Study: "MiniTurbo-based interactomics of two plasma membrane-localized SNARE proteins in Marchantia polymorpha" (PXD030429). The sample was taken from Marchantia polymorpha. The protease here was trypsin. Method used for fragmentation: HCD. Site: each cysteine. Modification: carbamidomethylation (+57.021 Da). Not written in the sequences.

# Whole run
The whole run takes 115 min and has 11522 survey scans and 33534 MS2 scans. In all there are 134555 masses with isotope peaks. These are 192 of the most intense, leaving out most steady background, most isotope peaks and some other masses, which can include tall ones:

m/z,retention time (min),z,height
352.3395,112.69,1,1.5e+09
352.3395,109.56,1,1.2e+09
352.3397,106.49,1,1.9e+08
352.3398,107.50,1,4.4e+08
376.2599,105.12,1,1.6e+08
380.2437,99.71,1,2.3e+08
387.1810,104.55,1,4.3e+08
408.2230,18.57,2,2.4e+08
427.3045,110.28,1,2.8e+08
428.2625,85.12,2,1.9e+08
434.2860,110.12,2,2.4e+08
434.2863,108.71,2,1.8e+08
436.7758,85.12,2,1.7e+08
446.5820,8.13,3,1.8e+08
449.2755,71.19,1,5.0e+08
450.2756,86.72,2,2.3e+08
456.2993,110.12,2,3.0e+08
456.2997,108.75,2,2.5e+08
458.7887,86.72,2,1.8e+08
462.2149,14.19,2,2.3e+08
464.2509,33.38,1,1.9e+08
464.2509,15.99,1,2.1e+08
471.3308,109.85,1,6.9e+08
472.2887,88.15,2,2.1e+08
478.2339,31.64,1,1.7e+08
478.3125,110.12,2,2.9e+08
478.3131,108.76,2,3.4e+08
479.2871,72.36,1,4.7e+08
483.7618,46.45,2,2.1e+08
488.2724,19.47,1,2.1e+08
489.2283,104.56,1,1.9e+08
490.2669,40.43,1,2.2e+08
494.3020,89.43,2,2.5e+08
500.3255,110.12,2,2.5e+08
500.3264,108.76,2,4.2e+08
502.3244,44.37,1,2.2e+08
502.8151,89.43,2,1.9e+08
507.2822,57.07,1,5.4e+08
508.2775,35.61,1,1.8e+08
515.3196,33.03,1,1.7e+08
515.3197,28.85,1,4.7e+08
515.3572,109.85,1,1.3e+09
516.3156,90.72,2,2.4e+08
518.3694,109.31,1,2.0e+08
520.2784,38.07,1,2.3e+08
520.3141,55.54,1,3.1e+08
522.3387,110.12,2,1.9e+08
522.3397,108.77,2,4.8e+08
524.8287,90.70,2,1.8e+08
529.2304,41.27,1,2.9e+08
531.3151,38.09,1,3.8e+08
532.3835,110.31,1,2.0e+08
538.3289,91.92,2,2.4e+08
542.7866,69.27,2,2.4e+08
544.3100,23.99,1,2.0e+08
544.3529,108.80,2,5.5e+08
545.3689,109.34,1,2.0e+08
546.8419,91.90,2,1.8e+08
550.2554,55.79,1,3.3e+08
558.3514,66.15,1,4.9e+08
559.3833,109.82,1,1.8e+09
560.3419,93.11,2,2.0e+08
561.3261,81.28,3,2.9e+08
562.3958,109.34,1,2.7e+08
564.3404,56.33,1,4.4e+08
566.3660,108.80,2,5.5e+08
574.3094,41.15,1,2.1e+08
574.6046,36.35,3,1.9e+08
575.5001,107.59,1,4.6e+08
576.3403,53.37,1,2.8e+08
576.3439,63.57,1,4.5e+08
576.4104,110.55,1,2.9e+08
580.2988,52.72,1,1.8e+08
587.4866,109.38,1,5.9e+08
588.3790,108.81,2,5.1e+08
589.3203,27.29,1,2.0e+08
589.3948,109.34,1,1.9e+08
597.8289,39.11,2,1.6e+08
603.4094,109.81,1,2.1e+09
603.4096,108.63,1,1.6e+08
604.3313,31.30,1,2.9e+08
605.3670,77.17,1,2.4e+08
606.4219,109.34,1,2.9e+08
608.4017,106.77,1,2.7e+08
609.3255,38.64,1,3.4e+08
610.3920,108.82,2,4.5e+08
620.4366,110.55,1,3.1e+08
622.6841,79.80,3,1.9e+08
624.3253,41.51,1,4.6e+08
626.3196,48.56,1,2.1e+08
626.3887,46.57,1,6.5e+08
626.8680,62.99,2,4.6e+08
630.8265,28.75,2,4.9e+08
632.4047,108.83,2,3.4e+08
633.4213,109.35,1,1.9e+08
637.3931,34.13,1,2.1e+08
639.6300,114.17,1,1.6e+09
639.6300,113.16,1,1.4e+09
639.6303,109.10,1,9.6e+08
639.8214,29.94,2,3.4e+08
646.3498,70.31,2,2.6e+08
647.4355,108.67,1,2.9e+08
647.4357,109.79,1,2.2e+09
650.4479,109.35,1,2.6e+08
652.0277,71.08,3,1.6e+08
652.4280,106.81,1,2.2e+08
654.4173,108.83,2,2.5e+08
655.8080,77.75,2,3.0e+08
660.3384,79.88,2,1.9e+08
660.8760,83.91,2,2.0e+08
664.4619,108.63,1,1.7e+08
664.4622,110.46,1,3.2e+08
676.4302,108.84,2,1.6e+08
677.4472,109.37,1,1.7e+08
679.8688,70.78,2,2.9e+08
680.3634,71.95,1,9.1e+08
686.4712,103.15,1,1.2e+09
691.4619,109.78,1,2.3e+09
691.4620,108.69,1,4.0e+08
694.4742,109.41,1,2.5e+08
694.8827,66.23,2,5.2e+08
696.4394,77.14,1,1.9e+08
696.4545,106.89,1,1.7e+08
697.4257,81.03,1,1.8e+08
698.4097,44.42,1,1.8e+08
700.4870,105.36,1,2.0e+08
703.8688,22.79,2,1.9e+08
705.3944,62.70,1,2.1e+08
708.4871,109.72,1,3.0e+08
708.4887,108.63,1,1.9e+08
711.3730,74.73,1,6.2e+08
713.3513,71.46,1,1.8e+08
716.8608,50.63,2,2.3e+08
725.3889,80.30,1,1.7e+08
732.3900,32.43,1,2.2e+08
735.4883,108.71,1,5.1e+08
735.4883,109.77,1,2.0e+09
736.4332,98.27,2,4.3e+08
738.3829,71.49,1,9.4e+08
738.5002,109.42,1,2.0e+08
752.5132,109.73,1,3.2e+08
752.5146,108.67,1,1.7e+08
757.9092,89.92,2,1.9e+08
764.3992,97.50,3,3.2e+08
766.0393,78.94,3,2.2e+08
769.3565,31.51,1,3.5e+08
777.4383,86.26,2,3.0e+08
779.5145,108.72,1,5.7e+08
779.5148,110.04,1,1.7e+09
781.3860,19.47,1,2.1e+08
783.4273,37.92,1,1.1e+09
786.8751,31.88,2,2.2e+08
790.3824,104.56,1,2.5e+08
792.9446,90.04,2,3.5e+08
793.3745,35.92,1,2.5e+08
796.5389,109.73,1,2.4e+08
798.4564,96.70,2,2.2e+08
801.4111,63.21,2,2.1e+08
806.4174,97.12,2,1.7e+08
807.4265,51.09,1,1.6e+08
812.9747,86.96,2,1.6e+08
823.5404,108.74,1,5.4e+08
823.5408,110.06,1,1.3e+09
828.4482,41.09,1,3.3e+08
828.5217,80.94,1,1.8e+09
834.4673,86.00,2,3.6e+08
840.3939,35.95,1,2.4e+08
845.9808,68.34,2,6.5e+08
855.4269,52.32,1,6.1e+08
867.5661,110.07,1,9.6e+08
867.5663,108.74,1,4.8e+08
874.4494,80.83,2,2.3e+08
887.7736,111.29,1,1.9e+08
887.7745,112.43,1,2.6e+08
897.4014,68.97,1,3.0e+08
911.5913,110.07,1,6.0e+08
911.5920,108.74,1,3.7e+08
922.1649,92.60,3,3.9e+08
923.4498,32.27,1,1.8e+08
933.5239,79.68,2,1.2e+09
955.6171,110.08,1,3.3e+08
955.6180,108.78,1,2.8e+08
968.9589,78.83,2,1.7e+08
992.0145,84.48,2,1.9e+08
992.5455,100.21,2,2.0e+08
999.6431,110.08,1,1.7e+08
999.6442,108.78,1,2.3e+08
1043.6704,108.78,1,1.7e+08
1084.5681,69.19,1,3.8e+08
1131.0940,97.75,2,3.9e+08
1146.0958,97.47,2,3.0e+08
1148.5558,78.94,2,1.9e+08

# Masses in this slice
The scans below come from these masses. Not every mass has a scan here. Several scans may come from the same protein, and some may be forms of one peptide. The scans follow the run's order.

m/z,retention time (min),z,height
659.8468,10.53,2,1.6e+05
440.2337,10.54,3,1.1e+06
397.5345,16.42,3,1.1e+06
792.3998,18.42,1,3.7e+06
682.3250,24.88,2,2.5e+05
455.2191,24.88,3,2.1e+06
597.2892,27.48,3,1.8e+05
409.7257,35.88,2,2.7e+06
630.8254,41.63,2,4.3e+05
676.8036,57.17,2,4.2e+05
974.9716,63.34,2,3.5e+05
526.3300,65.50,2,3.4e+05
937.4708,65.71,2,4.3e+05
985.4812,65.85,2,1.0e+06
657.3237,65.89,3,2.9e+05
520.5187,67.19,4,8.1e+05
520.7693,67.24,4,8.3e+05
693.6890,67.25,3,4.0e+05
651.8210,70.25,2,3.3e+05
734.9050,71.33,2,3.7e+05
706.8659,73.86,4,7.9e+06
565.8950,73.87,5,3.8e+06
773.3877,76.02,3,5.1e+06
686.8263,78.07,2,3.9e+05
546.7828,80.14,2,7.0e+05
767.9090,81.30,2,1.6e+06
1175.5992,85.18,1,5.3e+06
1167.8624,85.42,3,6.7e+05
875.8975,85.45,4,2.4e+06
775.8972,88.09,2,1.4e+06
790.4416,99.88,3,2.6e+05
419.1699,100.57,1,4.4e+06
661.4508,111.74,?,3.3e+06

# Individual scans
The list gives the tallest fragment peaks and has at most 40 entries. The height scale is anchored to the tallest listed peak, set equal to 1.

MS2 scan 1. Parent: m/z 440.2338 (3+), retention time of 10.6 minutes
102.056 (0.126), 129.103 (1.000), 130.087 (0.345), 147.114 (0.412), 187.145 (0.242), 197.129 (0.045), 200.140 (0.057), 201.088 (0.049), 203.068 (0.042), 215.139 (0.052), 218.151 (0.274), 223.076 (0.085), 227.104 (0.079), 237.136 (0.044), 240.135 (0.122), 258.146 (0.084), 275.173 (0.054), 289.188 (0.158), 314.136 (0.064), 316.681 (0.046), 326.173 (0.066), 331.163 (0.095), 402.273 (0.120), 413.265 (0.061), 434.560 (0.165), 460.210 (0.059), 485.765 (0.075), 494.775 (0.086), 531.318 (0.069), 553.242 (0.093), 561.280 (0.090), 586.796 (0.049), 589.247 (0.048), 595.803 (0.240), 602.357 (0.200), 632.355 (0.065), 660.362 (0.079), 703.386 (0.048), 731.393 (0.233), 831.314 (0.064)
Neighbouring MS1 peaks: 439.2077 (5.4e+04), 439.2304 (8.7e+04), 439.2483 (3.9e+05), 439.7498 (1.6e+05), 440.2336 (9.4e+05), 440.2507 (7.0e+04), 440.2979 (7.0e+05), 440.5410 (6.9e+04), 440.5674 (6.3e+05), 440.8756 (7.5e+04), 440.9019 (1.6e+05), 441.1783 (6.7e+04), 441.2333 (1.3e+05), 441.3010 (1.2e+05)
Peak labels: {"147.114": "y1 +K", "218.151": "y2 +A", "289.188": "y3 +A", "402.273": "y4 +L", "531.318": "y5 +E", "602.357": "y6 +A", "731.393": "y7 +E", "494.775": "y9 2+ +EK", "595.803": "y11 2+ +SD", "331.163": "b3 +KSD", "460.210": "b4 +E", "586.796": "b11 2+", "129.103": "y1-H2O", "130.087": "y1-NH3", "200.140": "y2-H2O", "485.765": "y9-H2O 2+", "314.136": "b3-NH3", "434.560": "parent-NH3 3+", "201.088": "internal-EA", "203.068": "internal-SD", "240.135": "internal-EK-H2O", "258.146": "internal-EK", "102.056": "immonium E"}
Best match: KSDEKEAELAAK - high, 99%
From: C3H1-type domain-containing protein (AXG93_2446s1180, A0A176W9I8)

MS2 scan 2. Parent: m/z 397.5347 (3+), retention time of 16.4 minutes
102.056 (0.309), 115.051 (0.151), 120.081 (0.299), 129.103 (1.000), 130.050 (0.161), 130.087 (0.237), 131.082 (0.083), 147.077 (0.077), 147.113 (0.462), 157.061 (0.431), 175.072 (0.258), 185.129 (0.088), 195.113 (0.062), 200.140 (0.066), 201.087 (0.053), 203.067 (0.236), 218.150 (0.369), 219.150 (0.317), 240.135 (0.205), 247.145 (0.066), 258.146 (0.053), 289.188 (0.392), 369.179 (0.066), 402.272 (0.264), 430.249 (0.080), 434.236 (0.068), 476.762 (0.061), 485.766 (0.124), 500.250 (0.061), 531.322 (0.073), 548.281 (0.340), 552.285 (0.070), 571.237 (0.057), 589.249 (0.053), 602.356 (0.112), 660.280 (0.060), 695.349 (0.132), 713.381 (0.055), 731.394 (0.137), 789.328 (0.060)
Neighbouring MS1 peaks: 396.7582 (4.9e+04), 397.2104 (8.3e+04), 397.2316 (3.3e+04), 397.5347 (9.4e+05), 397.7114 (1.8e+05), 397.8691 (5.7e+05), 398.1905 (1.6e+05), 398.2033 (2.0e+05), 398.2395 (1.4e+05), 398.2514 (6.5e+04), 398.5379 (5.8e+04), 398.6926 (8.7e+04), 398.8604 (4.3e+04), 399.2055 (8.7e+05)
Against scan 1, this peptide measures about 128.10 Da lighter. Recurring here: scan 1's y1, y2, y3, y4, y6 and y7. Shifted by that mass: scan 1's b3 to 203.067 (b2 here).
Peak labels: {"147.113": "y1 +K", "218.150": "y2 +A", "289.188": "y3 +A", "402.272": "y4 +L", "602.356": "y6 +AE", "731.394": "y7 +E", "430.249": "y8 2+ +K", "552.285": "y10 2+ +DE", "203.067": "b2 +SD", "589.249": "b5 +EKE", "660.280": "b6 +A", "789.328": "b7 +E", "129.103": "y1-H2O", "130.087": "y1-NH3", "200.140": "y2-H2O", "713.381": "y7-H2O", "485.766": "y9-H2O 2+", "571.237": "b5-H2O", "175.072": "a2", "185.129": "internal-LA", "201.087": "internal-EA", "240.135": "internal-EK-H2O", "258.146": "internal-EK", "102.056": "immonium E"}
Best match: SDEKEAELAAK - high, 99%
From: C3H1-type domain-containing protein (AXG93_2446s1180, A0A176W9I8)

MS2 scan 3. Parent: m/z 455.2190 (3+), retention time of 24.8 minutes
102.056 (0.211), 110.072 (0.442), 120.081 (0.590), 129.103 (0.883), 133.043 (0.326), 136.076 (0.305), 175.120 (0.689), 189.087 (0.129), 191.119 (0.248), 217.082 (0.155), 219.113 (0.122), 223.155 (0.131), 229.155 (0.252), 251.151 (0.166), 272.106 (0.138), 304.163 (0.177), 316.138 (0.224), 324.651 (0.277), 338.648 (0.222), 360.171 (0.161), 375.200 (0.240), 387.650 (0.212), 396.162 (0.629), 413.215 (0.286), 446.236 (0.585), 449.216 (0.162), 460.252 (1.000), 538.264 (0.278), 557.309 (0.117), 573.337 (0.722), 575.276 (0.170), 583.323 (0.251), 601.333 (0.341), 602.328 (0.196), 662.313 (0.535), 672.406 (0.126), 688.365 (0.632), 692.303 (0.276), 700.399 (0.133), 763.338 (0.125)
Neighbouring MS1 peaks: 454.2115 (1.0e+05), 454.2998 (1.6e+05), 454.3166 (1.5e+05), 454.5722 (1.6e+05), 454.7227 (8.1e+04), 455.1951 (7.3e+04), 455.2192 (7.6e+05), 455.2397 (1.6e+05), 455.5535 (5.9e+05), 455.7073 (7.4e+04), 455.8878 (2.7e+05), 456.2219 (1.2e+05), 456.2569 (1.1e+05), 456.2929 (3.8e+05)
Peak labels: {"175.120": "y1 +R", "304.163": "y2 +E", "460.252": "y4 +GV", "573.337": "y5 +L", "688.365": "y6 +D", "413.215": "y7 2+ +H", "538.264": "y9 2+ +YS", "338.648": "b5 2+", "396.162": "b6 2+ +D", "272.106": "b2-NH3", "387.650": "b6-NH3 2+", "133.043": "a1", "449.216": "parent-H2O 3+", "102.056": "immonium E", "110.072": "immonium H", "136.076": "immonium Y"}
Best match: CKYSHDLGVER - high, 99%
From: C3H1-type domain-containing protein (AXG93_2446s1180, A0A176W9I8)
Probable second peptide in the scan: LRETTVSEAAER (3+), giving y3 375.200, y4 446.236, y5 575.276, b5 601.333, y6 662.313, b6 700.399

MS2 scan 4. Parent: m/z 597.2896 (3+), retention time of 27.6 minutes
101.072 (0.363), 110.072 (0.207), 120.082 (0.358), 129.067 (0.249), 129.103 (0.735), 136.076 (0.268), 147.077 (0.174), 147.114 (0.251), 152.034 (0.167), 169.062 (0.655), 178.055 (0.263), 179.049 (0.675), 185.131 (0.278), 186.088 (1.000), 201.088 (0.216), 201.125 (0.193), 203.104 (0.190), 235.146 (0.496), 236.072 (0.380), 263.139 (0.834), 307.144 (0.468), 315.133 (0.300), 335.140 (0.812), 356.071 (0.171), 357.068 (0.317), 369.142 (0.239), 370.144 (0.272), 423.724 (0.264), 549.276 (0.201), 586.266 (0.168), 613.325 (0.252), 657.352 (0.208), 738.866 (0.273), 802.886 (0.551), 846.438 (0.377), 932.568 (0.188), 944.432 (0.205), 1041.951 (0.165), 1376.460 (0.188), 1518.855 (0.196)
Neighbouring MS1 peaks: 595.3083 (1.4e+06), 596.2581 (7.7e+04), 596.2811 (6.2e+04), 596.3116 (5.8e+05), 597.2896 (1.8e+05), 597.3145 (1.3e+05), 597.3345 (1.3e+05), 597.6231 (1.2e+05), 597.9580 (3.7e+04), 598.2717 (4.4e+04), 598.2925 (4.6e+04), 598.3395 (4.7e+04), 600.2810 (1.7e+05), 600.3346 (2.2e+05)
Peak labels: {"147.114": "y1 +K", "307.144": "y2 +C", "846.438": "y7", "423.724": "y7 2+", "613.325": "y10 2+ +HNK", "802.886": "y13 2+ +EYS", "186.088": "b2 +GQ", "315.133": "b3 +E", "944.432": "b8", "129.103": "y1-H2O", "169.062": "b2-NH3", "101.072": "immonium Q", "110.072": "immonium H", "136.076": "immonium Y"}
Best match: GQEYSHNKPTEIVCK - fairly high, 90%
From: C3H1-type domain-containing protein (AXG93_2446s1180, A0A176W9I8)

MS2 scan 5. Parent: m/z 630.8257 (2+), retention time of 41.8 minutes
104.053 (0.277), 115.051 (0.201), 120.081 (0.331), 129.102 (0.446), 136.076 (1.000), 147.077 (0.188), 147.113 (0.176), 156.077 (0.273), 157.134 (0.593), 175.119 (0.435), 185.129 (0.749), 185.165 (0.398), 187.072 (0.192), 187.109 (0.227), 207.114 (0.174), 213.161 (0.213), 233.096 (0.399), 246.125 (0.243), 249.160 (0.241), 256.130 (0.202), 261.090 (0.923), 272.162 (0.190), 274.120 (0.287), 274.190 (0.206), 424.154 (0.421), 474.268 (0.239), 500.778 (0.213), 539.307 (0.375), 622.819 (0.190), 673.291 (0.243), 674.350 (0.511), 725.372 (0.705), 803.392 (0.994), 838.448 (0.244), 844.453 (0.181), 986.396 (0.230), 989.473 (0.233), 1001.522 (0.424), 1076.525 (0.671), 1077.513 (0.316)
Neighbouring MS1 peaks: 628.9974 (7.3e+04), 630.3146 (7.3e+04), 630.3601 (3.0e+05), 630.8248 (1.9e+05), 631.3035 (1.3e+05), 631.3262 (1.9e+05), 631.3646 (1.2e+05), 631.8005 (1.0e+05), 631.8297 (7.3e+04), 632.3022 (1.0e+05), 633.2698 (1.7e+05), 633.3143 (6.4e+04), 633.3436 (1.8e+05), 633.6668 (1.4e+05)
Peak labels: {"175.119": "y1 +R", "274.190": "y2 +V", "474.268": "y4 +AE", "674.350": "y6 +AE", "803.392": "y7 +E", "1076.525": "y10 +SSV", "185.129": "b2 +IA", "272.162": "b3 +S", "157.134": "a2"}
Best match: IASSVEAEAEVR - high, 99%
From: Peptidoglycan binding-like domain-containing protein (Mp_3g16290, A0AAF6B1D9)

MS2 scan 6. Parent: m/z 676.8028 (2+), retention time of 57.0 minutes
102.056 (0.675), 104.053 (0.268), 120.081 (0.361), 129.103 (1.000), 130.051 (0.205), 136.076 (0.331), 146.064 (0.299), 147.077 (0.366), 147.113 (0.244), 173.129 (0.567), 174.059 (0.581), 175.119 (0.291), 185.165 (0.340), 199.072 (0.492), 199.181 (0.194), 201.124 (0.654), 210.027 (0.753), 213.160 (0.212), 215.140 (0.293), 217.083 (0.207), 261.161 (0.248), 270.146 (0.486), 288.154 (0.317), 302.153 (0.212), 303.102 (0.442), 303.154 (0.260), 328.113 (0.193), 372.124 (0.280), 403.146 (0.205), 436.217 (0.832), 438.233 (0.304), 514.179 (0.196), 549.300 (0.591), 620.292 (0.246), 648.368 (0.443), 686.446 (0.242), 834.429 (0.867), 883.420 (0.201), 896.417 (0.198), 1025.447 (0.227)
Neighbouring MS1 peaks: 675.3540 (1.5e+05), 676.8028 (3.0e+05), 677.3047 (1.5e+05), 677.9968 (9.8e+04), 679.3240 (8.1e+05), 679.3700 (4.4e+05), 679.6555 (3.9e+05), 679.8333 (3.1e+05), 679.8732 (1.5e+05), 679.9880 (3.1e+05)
Peak labels: {"175.119": "y1 +R", "436.217": "y4 +SSS", "549.300": "y5 +I", "648.368": "y6 +V", "834.429": "y8 +GE", "174.059": "b1 +[Acetyl]-M", "303.102": "b2 +E", "372.124": "b3-H2O", "146.064": "a1", "270.146": "internal-ISS-H2O", "288.154": "internal-ISS", "403.146": "internal-ESEG", "102.056": "immonium E", "104.053": "immonium M"}
Best match: [Acetyl]-MESEGEVISSSR - high, 99%
From: Uncharacterized protein (AXG93_3036s1310, A0A176W7N3)

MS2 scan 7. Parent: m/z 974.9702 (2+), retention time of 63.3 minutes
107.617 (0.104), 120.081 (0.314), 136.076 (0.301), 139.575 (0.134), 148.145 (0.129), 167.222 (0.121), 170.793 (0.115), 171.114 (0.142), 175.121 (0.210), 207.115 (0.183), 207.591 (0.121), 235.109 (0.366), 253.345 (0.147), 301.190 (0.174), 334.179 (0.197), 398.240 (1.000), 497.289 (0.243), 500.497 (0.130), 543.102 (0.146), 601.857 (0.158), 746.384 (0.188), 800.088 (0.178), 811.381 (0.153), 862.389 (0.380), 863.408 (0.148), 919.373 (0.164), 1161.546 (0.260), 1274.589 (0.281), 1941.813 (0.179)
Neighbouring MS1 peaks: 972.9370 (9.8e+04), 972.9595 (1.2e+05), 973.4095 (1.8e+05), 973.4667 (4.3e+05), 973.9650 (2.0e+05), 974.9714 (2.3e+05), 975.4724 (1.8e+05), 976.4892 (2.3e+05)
Peak labels: {"175.121": "y1 +R", "862.389": "y7", "1274.589": "y11", "235.109": "b2 +AY", "334.179": "b3 +V", "207.115": "a2", "136.076": "immonium Y"}
Best match: AYVNNLNGQIENSDLER - medium, 80%
From: superoxide dismutase (AXG93_2550s1230, A0A176VP84), if the peptide is right

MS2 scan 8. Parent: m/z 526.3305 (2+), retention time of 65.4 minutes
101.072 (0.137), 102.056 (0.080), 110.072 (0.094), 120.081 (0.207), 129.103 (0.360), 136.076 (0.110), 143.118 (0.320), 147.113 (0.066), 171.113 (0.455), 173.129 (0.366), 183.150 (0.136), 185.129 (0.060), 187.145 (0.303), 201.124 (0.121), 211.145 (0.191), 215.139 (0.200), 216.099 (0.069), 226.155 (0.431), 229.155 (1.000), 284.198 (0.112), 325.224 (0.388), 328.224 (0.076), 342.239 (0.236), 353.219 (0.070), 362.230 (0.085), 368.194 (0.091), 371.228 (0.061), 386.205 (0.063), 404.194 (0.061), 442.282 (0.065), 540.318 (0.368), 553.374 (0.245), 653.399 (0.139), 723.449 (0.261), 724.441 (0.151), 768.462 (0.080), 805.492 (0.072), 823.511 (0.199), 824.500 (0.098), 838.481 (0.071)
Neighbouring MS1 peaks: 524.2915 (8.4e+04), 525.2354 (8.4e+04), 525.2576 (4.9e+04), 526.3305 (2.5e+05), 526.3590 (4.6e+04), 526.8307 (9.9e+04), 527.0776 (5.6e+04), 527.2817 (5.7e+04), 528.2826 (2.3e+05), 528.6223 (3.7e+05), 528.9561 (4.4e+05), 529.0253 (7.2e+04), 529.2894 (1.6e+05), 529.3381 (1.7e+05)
Peak labels: {"229.155": "y2 +PL", "328.224": "y3 +V", "553.374": "y5 +PK", "768.462": "y7 +SQ", "171.113": "b2 +VA", "284.198": "b3 +I", "371.228": "b4 +S", "724.441": "b7 +QPK", "823.511": "b8 +V", "211.145": "y2-H2O", "353.219": "b4-H2O", "805.492": "b8-H2O", "143.118": "a2", "325.224": "internal-PKV", "101.072": "immonium Q"}
Best match: VAISQPKVPL - high, 99%
From: C3H1-type domain-containing protein (AXG93_2446s1180, A0A176W9I8)

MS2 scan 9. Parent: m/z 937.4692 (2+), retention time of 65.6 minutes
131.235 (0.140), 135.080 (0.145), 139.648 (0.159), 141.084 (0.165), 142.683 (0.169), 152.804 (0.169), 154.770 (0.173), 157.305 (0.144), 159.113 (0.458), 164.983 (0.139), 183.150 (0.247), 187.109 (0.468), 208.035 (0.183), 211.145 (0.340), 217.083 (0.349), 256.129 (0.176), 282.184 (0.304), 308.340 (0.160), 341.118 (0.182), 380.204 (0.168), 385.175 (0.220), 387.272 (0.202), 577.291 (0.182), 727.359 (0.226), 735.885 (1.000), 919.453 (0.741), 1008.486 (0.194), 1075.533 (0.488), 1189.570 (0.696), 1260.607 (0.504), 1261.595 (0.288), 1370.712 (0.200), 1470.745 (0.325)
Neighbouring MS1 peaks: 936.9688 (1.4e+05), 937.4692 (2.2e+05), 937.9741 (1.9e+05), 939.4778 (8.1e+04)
Peak labels: {"387.272": "y3 +LVR", "919.453": "y8", "1075.533": "y10 +GV", "1189.570": "y11 +N", "1260.607": "y12 +A", "1470.745": "y14 +PL", "735.885": "y14 2+", "187.109": "b2 +SV", "727.359": "y14-NH3 2+", "256.129": "b3-H2O", "385.175": "b4-H2O", "159.113": "a2", "183.150": "internal-PL-CO", "211.145": "internal-PL", "217.083": "internal-SE"}
Best match: SVSEPLANGVSSENDLVR isolated at M+1 - fairly high, 90%
From: ABC transporter domain-containing protein (Mp_6g16850, A0AAF6BSU8)

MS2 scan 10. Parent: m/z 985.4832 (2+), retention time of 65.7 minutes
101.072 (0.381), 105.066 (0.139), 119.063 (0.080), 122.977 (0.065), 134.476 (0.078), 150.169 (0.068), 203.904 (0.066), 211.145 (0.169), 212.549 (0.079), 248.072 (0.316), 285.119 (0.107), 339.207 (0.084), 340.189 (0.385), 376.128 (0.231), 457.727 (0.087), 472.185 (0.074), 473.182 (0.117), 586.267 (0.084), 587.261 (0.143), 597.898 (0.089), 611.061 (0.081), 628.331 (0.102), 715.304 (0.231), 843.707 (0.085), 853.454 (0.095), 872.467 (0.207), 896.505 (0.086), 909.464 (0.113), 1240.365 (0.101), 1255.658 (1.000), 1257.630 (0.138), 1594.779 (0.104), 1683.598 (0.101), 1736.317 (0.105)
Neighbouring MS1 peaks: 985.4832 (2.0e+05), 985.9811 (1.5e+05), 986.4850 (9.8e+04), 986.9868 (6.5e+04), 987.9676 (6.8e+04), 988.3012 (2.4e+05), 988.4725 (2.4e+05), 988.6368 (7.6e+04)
Peak labels: {"872.467": "y8", "1255.658": "y12", "628.331": "y12 2+", "248.072": "b2 +SC", "376.128": "b3 +Q", "473.182": "b4 +P", "586.267": "b5 +L", "715.304": "b6 +E", "211.145": "internal-PL", "340.189": "internal-PLE", "101.072": "immonium Q"}
Best match: SCQPLEPGTQPLSEVEAK - fairly high, 90%
From: 4a-hydroxytetrahydrobiopterin dehydratase (AXG93_2415s1570, A0A176VWP9)

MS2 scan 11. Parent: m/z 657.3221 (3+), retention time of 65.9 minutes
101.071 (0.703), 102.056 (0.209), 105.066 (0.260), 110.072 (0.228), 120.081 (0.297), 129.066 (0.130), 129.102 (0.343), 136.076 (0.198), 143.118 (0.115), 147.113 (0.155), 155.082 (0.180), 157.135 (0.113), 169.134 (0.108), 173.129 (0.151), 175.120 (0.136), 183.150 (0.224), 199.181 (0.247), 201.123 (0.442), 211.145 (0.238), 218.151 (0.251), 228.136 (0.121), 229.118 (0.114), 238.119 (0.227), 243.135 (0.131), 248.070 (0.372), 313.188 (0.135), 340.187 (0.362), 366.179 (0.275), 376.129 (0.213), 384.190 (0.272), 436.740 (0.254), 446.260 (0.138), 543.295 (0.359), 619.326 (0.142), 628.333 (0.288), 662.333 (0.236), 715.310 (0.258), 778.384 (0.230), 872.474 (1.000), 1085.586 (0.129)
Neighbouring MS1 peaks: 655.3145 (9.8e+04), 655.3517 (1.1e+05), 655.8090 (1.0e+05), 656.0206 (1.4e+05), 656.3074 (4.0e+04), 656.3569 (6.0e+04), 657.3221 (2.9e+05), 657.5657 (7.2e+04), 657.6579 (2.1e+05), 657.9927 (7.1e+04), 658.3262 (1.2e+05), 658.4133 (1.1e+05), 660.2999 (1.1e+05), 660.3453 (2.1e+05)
The same neutral mass as scan 10, at another charge and at about the same time. Shared peaks include that scan's b2, b3, b6, y8 and y12 2+.
Peak labels: {"147.113": "y1 +K", "218.151": "y2 +A", "446.260": "y4 +VE", "662.333": "y6 +SE", "872.474": "y8 +PL", "436.740": "y8 2+", "628.333": "y12 2+", "248.070": "b2 +SC", "376.129": "b3 +Q", "715.310": "b6 +PLE", "129.102": "y1-H2O", "201.123": "y2-NH3", "619.326": "y12-H2O 2+", "340.187": "internal-PLE", "384.190": "internal-PGTQ", "101.071": "immonium Q", "102.056": "immonium E"}
Best match: SCQPLEPGTQPLSEVEAK - fairly high, 90%
From: 4a-hydroxytetrahydrobiopterin dehydratase (AXG93_2415s1570, A0A176VWP9)

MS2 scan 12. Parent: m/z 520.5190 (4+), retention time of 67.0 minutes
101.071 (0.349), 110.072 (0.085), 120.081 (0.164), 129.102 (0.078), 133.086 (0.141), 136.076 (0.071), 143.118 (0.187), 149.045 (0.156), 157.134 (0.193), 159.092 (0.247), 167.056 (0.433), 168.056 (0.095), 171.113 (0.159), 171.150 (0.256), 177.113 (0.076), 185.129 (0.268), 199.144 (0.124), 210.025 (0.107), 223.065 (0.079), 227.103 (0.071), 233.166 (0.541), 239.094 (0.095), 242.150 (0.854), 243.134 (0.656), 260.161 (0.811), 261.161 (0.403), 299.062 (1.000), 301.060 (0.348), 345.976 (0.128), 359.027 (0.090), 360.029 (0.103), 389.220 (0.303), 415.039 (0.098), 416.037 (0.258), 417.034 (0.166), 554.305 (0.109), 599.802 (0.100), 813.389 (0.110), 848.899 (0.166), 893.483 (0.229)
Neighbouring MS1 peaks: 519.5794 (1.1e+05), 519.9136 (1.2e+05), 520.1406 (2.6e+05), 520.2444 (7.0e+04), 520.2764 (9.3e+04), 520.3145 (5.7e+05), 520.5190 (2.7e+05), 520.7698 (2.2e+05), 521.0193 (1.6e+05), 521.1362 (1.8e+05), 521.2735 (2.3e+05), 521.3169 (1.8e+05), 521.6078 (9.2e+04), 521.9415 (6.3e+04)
Peak labels: {"554.305": "y4", "893.483": "y7 +PEL", "813.389": "y13 2+", "848.899": "y14 2+ +A", "185.129": "b2 +IA", "157.134": "a2", "110.072": "immonium H", "136.076": "immonium Y"}
Best match: IAVVASSEEHYPELHLER - fairly high, 90%
From: 4a-hydroxytetrahydrobiopterin dehydratase (AXG93_2415s1570, A0A176VWP9)

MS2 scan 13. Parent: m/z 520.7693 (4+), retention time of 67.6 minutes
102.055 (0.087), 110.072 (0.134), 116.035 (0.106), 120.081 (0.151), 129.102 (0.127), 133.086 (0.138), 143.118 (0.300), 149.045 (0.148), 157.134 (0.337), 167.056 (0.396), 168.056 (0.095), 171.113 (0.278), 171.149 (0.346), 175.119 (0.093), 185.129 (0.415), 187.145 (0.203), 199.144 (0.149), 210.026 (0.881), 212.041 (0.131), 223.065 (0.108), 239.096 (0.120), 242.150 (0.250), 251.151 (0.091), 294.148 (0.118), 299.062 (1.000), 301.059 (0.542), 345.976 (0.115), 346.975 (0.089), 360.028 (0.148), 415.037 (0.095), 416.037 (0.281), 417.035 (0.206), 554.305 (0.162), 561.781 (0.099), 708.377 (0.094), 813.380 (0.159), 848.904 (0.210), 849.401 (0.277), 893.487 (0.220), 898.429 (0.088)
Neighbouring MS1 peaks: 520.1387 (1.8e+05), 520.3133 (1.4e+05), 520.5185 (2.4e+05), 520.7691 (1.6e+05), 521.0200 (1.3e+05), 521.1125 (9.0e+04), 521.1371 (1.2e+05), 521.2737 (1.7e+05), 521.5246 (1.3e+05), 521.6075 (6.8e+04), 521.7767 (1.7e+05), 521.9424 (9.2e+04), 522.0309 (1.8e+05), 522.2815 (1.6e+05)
Peak labels: {"175.119": "y1 +R", "554.305": "y4 +HLE", "893.487": "y7 +PEL", "813.380": "y13 2+", "848.904": "y14 2+ +A", "898.429": "y15 2+ +V", "185.129": "b2 +IA", "157.134": "a2", "102.055": "immonium E", "110.072": "immonium H", "849.401": "y14 2+ M+1"}
Best match: IAVVASSEEHYPELHLER isolated at M+1 - fairly high, 90%
From: 4a-hydroxytetrahydrobiopterin dehydratase (AXG93_2415s1570, A0A176VWP9)

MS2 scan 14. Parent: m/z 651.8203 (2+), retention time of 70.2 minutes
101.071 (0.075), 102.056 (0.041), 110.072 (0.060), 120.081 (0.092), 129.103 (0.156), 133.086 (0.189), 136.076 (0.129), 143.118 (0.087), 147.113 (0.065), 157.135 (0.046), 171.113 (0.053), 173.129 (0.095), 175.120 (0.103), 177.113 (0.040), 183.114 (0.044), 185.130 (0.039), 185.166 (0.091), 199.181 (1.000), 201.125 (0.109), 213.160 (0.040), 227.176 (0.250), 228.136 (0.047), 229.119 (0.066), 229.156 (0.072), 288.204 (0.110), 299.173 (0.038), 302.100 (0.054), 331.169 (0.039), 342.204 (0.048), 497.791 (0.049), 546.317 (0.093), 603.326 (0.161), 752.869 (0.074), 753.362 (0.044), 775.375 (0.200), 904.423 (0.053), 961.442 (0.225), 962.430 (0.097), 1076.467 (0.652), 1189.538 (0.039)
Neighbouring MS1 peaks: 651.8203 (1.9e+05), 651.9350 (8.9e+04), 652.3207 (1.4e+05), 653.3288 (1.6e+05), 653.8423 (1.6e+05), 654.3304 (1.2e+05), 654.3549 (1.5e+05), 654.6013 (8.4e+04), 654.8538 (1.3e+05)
Peak labels: {"175.120": "y1 +R", "288.204": "y2 +L", "603.326": "y4 +WE", "775.375": "y6 +GD", "904.423": "y7 +E", "961.442": "y8 +G", "1076.467": "y9 +D", "227.176": "b2 +LI", "342.204": "b3 +D", "199.181": "a2", "201.125": "internal-ID-CO", "229.119": "internal-ID", "302.100": "internal-DGE", "102.056": "immonium E"}
Best match: LIDGEGDWELR - high, 99%
From: ABC transporter domain-containing protein (Mp_6g16850, A0AAF6BSU8)

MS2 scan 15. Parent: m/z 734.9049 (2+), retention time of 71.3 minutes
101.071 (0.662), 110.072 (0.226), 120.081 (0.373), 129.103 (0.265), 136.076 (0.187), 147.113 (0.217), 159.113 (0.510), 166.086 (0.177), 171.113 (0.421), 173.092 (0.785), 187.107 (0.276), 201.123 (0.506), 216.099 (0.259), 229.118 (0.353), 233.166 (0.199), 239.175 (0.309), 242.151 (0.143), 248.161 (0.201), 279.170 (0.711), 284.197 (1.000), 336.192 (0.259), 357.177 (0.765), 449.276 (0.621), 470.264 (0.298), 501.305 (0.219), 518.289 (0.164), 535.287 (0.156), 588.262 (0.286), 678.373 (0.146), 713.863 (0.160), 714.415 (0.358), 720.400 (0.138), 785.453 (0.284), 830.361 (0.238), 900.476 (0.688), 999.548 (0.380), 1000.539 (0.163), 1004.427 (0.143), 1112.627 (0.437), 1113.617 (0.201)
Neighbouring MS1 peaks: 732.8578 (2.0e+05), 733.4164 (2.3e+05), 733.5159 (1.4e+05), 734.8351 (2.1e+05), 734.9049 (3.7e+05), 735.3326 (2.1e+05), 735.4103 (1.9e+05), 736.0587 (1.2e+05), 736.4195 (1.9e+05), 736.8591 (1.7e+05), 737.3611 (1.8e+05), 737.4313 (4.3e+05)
Peak labels: {"147.113": "y1 +K", "518.289": "y6", "714.415": "y8 +PV", "785.453": "y9 +A", "900.476": "y10 +D", "999.548": "y11 +V", "1112.627": "y12 +L", "229.118": "b2 +DL", "357.177": "b3 +Q", "470.264": "b4 +L", "129.103": "y1-H2O", "201.123": "a2", "101.071": "immonium Q"}
Best match: DLQLVDAPVSGGVAK - high, 99%
From: L-threonate dehydrogenase (AXG93_4888s1040, A0A176VKK1)

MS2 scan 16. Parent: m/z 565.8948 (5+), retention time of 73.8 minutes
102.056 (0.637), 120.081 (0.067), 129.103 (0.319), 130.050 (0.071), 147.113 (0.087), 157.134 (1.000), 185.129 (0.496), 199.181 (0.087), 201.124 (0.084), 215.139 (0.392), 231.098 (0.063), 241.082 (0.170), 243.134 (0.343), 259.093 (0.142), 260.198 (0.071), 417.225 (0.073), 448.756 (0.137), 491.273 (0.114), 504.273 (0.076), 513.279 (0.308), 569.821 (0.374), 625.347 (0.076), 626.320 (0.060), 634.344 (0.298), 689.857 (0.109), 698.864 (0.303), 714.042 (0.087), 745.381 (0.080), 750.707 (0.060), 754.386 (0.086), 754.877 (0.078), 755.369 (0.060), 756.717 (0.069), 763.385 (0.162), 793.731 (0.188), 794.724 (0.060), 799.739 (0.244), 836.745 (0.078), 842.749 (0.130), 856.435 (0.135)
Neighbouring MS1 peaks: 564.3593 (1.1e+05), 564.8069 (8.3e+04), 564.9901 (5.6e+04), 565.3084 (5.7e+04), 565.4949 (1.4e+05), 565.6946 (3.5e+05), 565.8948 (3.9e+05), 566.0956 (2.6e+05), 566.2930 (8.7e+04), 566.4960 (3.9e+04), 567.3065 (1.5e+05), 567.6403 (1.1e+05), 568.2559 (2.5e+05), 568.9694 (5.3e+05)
Peak labels: {"147.113": "y1 +K", "260.198": "y2 +L", "448.756": "y7 2+", "513.279": "y8 2+ +E", "569.821": "y9 2+ +I", "634.344": "y10 2+ +E", "698.864": "y11 2+ +E", "763.385": "y12 2+ +E", "856.435": "y14 2+ +SV", "756.717": "y19 3+", "799.739": "y20 3+ +E", "842.749": "y21 3+ +E", "185.129": "b2 +AL", "129.103": "y1-H2O", "504.273": "y8-H2O 2+", "689.857": "y11-H2O 2+", "754.386": "y12-H2O 2+", "754.877": "y12-NH3 2+", "157.134": "a2", "201.124": "internal-LS", "215.139": "internal-LE-CO", "231.098": "internal-EE-CO", "241.082": "internal-EE-H2O", "243.134": "internal-LE", "259.093": "internal-EE", "102.056": "immonium E"}
Best match: ALLEEEGEKLSVEEEIESQRHQLK isolated at M+2 - high, 99%
From: C3H1-type domain-containing protein (AXG93_2446s1180, A0A176W9I8)

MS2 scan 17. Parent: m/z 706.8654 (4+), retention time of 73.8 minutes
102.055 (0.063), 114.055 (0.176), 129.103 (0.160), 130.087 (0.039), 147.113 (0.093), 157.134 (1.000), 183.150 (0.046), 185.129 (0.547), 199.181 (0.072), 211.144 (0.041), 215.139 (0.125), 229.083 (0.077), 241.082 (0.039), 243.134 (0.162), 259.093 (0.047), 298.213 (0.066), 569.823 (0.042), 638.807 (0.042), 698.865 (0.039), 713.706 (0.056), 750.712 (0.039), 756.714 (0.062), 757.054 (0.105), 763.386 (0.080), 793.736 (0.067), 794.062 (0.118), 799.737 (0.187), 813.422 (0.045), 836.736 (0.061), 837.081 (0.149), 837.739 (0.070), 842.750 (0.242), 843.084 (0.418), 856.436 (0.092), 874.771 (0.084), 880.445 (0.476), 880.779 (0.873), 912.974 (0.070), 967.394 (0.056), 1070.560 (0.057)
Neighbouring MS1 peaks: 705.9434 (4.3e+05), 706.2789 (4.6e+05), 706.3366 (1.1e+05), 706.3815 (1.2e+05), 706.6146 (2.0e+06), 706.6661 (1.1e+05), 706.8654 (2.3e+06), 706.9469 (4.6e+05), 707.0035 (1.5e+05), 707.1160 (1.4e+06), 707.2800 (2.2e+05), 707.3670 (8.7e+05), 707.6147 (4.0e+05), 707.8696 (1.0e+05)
Peak labels: {"147.113": "y1 +K", "569.823": "y9 2+", "698.865": "y11 2+ +EE", "763.386": "y12 2+ +E", "856.436": "y14 2+ +SV", "912.974": "y15 2+ +L", "713.706": "y18 3+ +GEK", "756.714": "y19 3+ +E", "799.737": "y20 3+ +E", "842.750": "y21 3+ +E", "880.445": "y22 3+ +L", "185.129": "b2 +AL", "298.213": "b3 +L", "129.103": "y1-H2O", "130.087": "y1-NH3", "157.134": "a2", "215.139": "internal-LE-CO", "241.082": "internal-EE-H2O", "243.134": "internal-LE", "259.093": "internal-EE", "102.055": "immonium E", "757.054": "y19 3+ M+1", "843.084": "y21 3+ M+1", "880.779": "y22 3+ M+1"}
Best match: ALLEEEGEKLSVEEEIESQRHQLK isolated at M+1 - fairly high, 90%
From: C3H1-type domain-containing protein (AXG93_2446s1180, A0A176W9I8)

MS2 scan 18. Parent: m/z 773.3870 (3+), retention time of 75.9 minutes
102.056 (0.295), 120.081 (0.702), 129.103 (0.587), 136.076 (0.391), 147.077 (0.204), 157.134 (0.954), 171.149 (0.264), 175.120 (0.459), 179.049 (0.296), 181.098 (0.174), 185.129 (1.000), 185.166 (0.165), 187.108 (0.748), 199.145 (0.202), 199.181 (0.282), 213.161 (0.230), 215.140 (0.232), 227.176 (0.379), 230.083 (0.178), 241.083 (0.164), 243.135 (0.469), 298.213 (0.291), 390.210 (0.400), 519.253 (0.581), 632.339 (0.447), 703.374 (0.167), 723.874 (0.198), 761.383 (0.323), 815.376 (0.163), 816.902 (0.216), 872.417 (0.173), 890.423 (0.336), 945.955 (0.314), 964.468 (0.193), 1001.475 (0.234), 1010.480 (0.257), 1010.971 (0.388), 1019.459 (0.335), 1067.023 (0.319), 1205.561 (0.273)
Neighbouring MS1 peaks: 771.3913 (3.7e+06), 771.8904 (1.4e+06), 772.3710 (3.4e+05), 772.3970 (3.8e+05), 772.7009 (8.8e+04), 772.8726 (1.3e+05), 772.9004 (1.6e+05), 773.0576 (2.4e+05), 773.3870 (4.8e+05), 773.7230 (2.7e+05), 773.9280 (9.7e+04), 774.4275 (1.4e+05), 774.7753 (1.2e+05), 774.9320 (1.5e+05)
Peak labels: {"175.120": "y1 +R", "390.210": "y3 +SQ", "519.253": "y4 +E", "632.339": "y5 +I", "761.383": "y6 +E", "890.423": "y7 +E", "1019.459": "y8 +E", "1205.561": "y10 +SV", "723.874": "y12 2+ +KL", "816.902": "y14 2+ +GE", "945.955": "y16 2+ +EE", "1010.480": "y17 2+ +E", "1067.023": "y18 2+ +L", "185.129": "b2 +AL", "298.213": "b3 +L", "964.468": "b17 2+", "872.417": "y7-H2O", "1001.475": "y17-H2O 2+", "157.134": "a2", "187.108": "internal-SV", "199.181": "internal-LL-CO", "215.140": "internal-LE-CO", "227.176": "internal-LL", "243.135": "internal-LE", "102.056": "immonium E"}
Best match: ALLEEEGEKLSVEEEIESQR isolated at M+1 - high, 99%
From: C3H1-type domain-containing protein (AXG93_2446s1180, A0A176W9I8)

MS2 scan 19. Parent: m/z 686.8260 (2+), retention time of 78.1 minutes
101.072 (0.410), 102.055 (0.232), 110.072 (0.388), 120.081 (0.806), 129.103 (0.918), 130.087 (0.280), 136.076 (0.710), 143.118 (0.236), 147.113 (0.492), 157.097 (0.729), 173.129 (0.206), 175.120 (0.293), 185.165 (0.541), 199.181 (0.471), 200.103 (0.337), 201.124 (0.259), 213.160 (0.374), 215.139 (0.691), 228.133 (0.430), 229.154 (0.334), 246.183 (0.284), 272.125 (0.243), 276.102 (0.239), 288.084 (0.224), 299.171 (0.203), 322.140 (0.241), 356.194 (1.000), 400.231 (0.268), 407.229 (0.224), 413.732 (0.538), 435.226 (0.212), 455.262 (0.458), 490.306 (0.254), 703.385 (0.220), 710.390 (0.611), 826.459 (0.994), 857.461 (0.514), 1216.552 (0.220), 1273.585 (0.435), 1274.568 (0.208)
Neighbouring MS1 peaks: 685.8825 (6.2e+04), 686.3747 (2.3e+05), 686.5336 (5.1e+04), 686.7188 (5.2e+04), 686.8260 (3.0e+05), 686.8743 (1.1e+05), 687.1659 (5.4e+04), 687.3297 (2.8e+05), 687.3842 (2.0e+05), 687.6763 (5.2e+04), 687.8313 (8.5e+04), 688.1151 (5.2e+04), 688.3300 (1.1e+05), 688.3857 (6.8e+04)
Peak labels: {"147.113": "y1 +K", "246.183": "y2 +V", "490.306": "y4 +ML", "710.390": "y6 +GY", "857.461": "y7 +F", "1216.552": "y10 +DDE", "1273.585": "y11 +G", "157.097": "b2 +VG", "272.125": "b3 +D", "130.087": "y1-NH3", "229.154": "y2-NH3", "129.103": "a2", "185.165": "internal-LV-CO", "213.160": "internal-LV", "288.084": "internal-GDD", "102.055": "immonium E", "120.081": "immonium F", "136.076": "immonium Y"}
Best match: VGDDEFGYMLVK - high, 99%
From: fructokinase (AXG93_285s1090, A0A176VSY5)

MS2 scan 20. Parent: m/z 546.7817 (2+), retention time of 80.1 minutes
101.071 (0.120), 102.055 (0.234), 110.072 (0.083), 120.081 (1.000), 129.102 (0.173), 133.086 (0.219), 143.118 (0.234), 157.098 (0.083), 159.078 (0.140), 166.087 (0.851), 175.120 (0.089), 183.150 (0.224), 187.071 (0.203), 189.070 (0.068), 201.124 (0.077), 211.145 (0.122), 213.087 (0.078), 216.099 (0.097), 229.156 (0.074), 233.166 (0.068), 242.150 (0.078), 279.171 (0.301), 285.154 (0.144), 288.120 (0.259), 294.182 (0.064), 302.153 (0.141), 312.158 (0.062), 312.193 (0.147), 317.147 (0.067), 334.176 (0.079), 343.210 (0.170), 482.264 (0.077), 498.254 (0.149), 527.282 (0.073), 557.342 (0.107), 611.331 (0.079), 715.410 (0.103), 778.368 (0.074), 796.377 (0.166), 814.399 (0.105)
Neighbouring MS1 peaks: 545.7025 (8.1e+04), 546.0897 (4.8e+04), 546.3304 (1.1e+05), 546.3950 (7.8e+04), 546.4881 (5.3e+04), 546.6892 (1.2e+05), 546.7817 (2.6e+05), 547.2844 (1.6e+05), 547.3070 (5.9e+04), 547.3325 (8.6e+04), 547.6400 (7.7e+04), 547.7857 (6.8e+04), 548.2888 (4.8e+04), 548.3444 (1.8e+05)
Peak labels: {"166.087": "y1 +F", "279.171": "y2 +L", "216.099": "b2 +QS", "317.147": "b3 +T", "527.282": "b5 +PI", "814.399": "b8 +TGE", "101.071": "a1", "159.078": "internal-TG", "183.150": "internal-PI-CO", "187.071": "internal-GE", "211.145": "internal-PI", "288.120": "internal-TGE", "294.182": "internal-TPI-H2O", "312.193": "internal-TPI", "498.254": "internal-PITGE", "102.055": "immonium E", "120.081": "immonium F"}
Best match: QSTPITGELF - high, 99%
From: C3H1-type domain-containing protein (AXG93_2446s1180, A0A176W9I8)

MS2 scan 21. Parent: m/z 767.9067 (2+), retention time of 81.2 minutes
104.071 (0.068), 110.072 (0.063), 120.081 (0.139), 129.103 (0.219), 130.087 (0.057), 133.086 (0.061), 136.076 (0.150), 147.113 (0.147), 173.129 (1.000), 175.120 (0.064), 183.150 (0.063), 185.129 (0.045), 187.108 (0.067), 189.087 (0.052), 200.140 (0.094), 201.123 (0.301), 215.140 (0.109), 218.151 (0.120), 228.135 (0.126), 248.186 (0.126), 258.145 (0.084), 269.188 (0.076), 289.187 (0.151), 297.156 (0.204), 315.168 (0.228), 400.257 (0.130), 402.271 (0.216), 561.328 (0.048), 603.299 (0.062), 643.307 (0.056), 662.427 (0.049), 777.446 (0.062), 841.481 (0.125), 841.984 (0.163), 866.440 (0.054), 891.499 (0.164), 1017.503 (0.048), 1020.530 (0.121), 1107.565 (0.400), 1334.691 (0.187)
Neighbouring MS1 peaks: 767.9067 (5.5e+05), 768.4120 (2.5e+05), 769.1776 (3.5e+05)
Peak labels: {"147.113": "y1 +K", "218.151": "y2 +A", "289.187": "y3 +A", "402.271": "y4 +L", "662.427": "y6 +FI", "777.446": "y7 +D", "891.499": "y8 +N", "1020.530": "y9 +E", "1107.565": "y10 +S", "1334.691": "y13 +GGL", "201.123": "b2 +SI", "258.145": "b3 +G", "315.168": "b4 +G", "129.103": "y1-H2O", "130.087": "y1-NH3", "200.140": "y2-H2O", "297.156": "b4-H2O", "173.129": "a2", "185.129": "internal-LA", "228.135": "internal-IGG", "120.081": "immonium F"}
Best match: SIGGLSENDFILAAK - high, 99%
From: 4a-hydroxytetrahydrobiopterin dehydratase (AXG93_2415s1570, A0A176VWP9)

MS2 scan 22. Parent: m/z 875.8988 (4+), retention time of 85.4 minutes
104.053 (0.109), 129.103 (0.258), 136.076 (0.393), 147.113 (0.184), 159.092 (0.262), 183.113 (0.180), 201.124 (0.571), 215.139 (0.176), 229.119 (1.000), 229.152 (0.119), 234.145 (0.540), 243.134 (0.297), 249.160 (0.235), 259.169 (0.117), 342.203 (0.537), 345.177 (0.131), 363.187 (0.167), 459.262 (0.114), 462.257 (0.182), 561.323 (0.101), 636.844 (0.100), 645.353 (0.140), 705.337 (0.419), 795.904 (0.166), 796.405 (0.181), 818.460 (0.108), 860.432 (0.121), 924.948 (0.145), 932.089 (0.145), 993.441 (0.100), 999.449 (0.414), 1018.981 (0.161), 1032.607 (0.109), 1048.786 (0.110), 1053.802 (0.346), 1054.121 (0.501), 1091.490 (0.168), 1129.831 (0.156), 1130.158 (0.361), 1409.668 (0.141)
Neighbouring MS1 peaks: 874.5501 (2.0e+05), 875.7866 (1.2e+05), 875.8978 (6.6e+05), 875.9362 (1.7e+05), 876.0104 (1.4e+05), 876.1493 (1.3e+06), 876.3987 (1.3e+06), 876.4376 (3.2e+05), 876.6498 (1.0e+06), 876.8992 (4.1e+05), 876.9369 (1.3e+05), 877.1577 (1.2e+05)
Peak labels: {"147.113": "y1 +K", "234.145": "y2 +S", "363.187": "y3 +E", "462.257": "y4 +V", "561.323": "y5 +V", "818.460": "y7 +EK", "1032.607": "y9 +TL", "645.353": "y11 2+ +QE", "795.904": "y13 2+ +WD", "860.432": "y14 2+ +E", "924.948": "y15 2+ +E", "1018.981": "y17 2+ +GM", "932.089": "y23 3+", "999.449": "y25 3+ +SD", "1053.802": "y26 3+ +Y", "1091.490": "y27 3+ +L", "1129.831": "y28 3+ +D", "229.119": "b2 +ID", "342.203": "b3 +L", "129.103": "y1-H2O", "345.177": "y3-H2O", "636.844": "y11-NH3 2+", "201.124": "a2", "215.139": "internal-TL", "243.134": "internal-LE", "104.053": "immonium M", "136.076": "immonium Y", "159.092": "immonium W", "796.405": "y13 2+ M+1", "1130.158": "y28 3+ M+1"}
Best match: IDLYSDQRDNEDGMEEWDQETLEKVVESK - high, 99%
From: C3H1-type domain-containing protein (AXG93_2446s1180, A0A176W9I8)

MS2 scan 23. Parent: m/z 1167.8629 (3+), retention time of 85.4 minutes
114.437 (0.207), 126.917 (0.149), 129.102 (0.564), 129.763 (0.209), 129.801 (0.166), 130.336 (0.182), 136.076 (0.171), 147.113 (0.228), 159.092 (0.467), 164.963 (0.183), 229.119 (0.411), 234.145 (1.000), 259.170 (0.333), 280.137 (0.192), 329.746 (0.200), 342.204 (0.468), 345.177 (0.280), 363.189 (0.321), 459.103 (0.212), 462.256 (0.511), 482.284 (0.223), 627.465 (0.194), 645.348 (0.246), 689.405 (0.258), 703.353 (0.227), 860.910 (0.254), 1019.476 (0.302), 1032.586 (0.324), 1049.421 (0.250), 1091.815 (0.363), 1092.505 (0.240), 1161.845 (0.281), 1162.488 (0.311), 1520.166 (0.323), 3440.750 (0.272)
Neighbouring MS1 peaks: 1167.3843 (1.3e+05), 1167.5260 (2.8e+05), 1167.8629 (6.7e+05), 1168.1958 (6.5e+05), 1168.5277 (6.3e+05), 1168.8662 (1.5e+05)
Peak labels: {"147.113": "y1 +K", "234.145": "y2 +S", "363.189": "y3 +E", "462.256": "y4 +V", "1032.586": "y9", "645.348": "y11 2+ +QE", "229.119": "b2 +ID", "342.204": "b3 +L", "1520.166": "b25 2+", "129.102": "y1-H2O", "345.177": "y3-H2O", "1161.845": "parent-NH3 3+", "136.076": "immonium Y", "159.092": "immonium W"}
Best match: IDLYSDQRDNEDGMEEWDQETLEKVVESK isolated at M+1 - fairly high, 85%
From: C3H1-type domain-containing protein (AXG93_2446s1180, A0A176W9I8)

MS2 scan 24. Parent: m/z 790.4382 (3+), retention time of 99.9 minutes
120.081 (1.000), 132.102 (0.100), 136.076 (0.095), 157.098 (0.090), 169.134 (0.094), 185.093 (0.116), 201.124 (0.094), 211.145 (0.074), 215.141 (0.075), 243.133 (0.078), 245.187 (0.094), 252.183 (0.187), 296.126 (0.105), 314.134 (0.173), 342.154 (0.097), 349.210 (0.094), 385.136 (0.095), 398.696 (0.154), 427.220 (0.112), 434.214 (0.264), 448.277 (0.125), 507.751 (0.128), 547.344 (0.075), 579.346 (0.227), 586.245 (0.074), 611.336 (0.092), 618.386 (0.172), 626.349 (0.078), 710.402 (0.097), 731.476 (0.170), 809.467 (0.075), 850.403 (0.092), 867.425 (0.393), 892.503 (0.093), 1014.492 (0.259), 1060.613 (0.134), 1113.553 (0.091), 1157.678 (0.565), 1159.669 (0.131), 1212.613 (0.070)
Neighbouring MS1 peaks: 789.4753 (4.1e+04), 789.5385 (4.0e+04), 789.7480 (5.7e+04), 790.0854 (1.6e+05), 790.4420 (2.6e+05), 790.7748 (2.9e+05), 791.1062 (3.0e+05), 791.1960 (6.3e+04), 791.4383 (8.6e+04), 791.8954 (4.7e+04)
Peak labels: {"349.210": "y3 +TTK", "448.277": "y4 +V", "547.344": "y5 +V", "618.386": "y6 +A", "731.476": "y7 +I", "1060.613": "y10 +SEL", "1157.678": "y11 +P", "579.346": "y11 2+", "185.093": "b2 +SP", "586.245": "b6", "867.425": "b9 +PLA", "1014.492": "b10 +F", "1113.553": "b11 +V", "1212.613": "b12 +V", "850.403": "b9-NH3", "157.098": "a2", "201.124": "internal-VT", "211.145": "internal-PL", "215.141": "internal-EL-CO", "243.133": "internal-EL", "296.126": "internal-PSE-H2O", "314.134": "internal-PSE", "427.220": "internal-PSEL", "120.081": "immonium F"}
Best match: SPAESNPLAFVVPSELIAVVTTK - fairly high, 95%
From: Peptidoglycan binding-like domain-containing protein (Mp_3g16290, A0AAF6B1D9)

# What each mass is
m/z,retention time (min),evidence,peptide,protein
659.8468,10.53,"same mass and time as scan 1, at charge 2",KSDEKEAELAAK,C3H1-type domain-containing protein (A0A176W9I8)
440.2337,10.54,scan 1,KSDEKEAELAAK,C3H1-type domain-containing protein (A0A176W9I8)
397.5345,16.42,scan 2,SDEKEAELAAK,C3H1-type domain-containing protein (A0A176W9I8)
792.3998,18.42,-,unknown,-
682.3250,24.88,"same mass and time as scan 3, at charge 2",CKYSHDLGVER,C3H1-type domain-containing protein (A0A176W9I8)
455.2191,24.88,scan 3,CKYSHDLGVER,C3H1-type domain-containing protein (A0A176W9I8)
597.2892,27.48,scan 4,GQEYSHNKPTEIVCK,C3H1-type domain-containing protein (A0A176W9I8)
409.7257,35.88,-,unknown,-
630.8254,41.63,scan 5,IASSVEAEAEVR,Peptidoglycan binding-like domain-containing protein (A0AAF6B1D9)
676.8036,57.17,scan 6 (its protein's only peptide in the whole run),[Acetyl]-MESEGEVISSSR,Uncharacterized protein (A0A176W7N3) (rests on one peptide)
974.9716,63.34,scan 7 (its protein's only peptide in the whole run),AYVNNLNGQIENSDLER (uncertain),"superoxide dismutase (A0A176VP84), if the peptide is right (rests on one peptide)"
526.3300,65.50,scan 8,VAISQPKVPL,C3H1-type domain-containing protein (A0A176W9I8)
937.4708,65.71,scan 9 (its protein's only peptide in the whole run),SVSEPLANGVSSENDLVR isolated at M+1,ABC transporter domain-containing protein (A0AAF6BSU8) (rests on one peptide)
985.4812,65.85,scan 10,SCQPLEPGTQPLSEVEAK,4a-hydroxytetrahydrobiopterin dehydratase (A0A176VWP9)
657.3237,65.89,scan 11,SCQPLEPGTQPLSEVEAK,4a-hydroxytetrahydrobiopterin dehydratase (A0A176VWP9)
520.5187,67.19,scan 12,IAVVASSEEHYPELHLER,4a-hydroxytetrahydrobiopterin dehydratase (A0A176VWP9)
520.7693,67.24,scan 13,IAVVASSEEHYPELHLER isolated at M+1,4a-hydroxytetrahydrobiopterin dehydratase (A0A176VWP9)
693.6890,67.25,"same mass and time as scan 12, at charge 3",IAVVASSEEHYPELHLER,4a-hydroxytetrahydrobiopterin dehydratase (A0A176VWP9)
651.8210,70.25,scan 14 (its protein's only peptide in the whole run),LIDGEGDWELR,ABC transporter domain-containing protein (A0AAF6BSU8) (rests on one peptide)
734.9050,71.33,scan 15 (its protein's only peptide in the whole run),DLQLVDAPVSGGVAK,L-threonate dehydrogenase (A0A176VKK1) (rests on one peptide)
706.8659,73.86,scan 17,ALLEEEGEKLSVEEEIESQRHQLK isolated at M+1,C3H1-type domain-containing protein (A0A176W9I8)
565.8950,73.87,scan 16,ALLEEEGEKLSVEEEIESQRHQLK isolated at M+2,C3H1-type domain-containing protein (A0A176W9I8)
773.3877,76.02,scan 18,ALLEEEGEKLSVEEEIESQR isolated at M+1,C3H1-type domain-containing protein (A0A176W9I8)
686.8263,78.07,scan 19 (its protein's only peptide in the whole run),VGDDEFGYMLVK,fructokinase (A0A176VSY5) (rests on one peptide)
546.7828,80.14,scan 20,QSTPITGELF,C3H1-type domain-containing protein (A0A176W9I8)
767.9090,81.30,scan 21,SIGGLSENDFILAAK,4a-hydroxytetrahydrobiopterin dehydratase (A0A176VWP9)
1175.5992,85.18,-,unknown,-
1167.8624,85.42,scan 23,IDLYSDQRDNEDGMEEWDQETLEKVVESK isolated at M+1,C3H1-type domain-containing protein (A0A176W9I8)
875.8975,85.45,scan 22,IDLYSDQRDNEDGMEEWDQETLEKVVESK,C3H1-type domain-containing protein (A0A176W9I8)
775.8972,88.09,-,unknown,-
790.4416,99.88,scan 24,SPAESNPLAFVVPSELIAVVTTK,Peptidoglycan binding-like domain-containing protein (A0AAF6B1D9)
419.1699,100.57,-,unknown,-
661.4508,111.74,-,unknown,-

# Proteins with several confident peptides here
- Scans 1, 2, 3, 4, 8, 16, 17, 18, 20, 22 and 23: 9 peptides of C3H1-type domain-containing protein (AXG93_2446s1180, A0A176W9I8). These scans cover residues 121-130, 153-163, 168-211, 253-286 and 293-304 of its 411 residues.
- Scans 5 and 24: 2 peptides of Peptidoglycan binding-like domain-containing protein (Mp_3g16290, A0AAF6B1D9). These scans cover residues 183-217 of its 492 residues.
- Scans 9 and 14: 2 peptides of ABC transporter domain-containing protein (Mp_6g16850, A0AAF6BSU8). These scans cover residues 52-69 and 1360-1370 of its 1375 residues.
- Scans 10, 11, 12, 13 and 21: 3 peptides of 4a-hydroxytetrahydrobiopterin dehydratase (AXG93_2415s1570, A0A176VWP9). These scans cover residues 119-136, 175-192 and 204-218 of its 235 residues.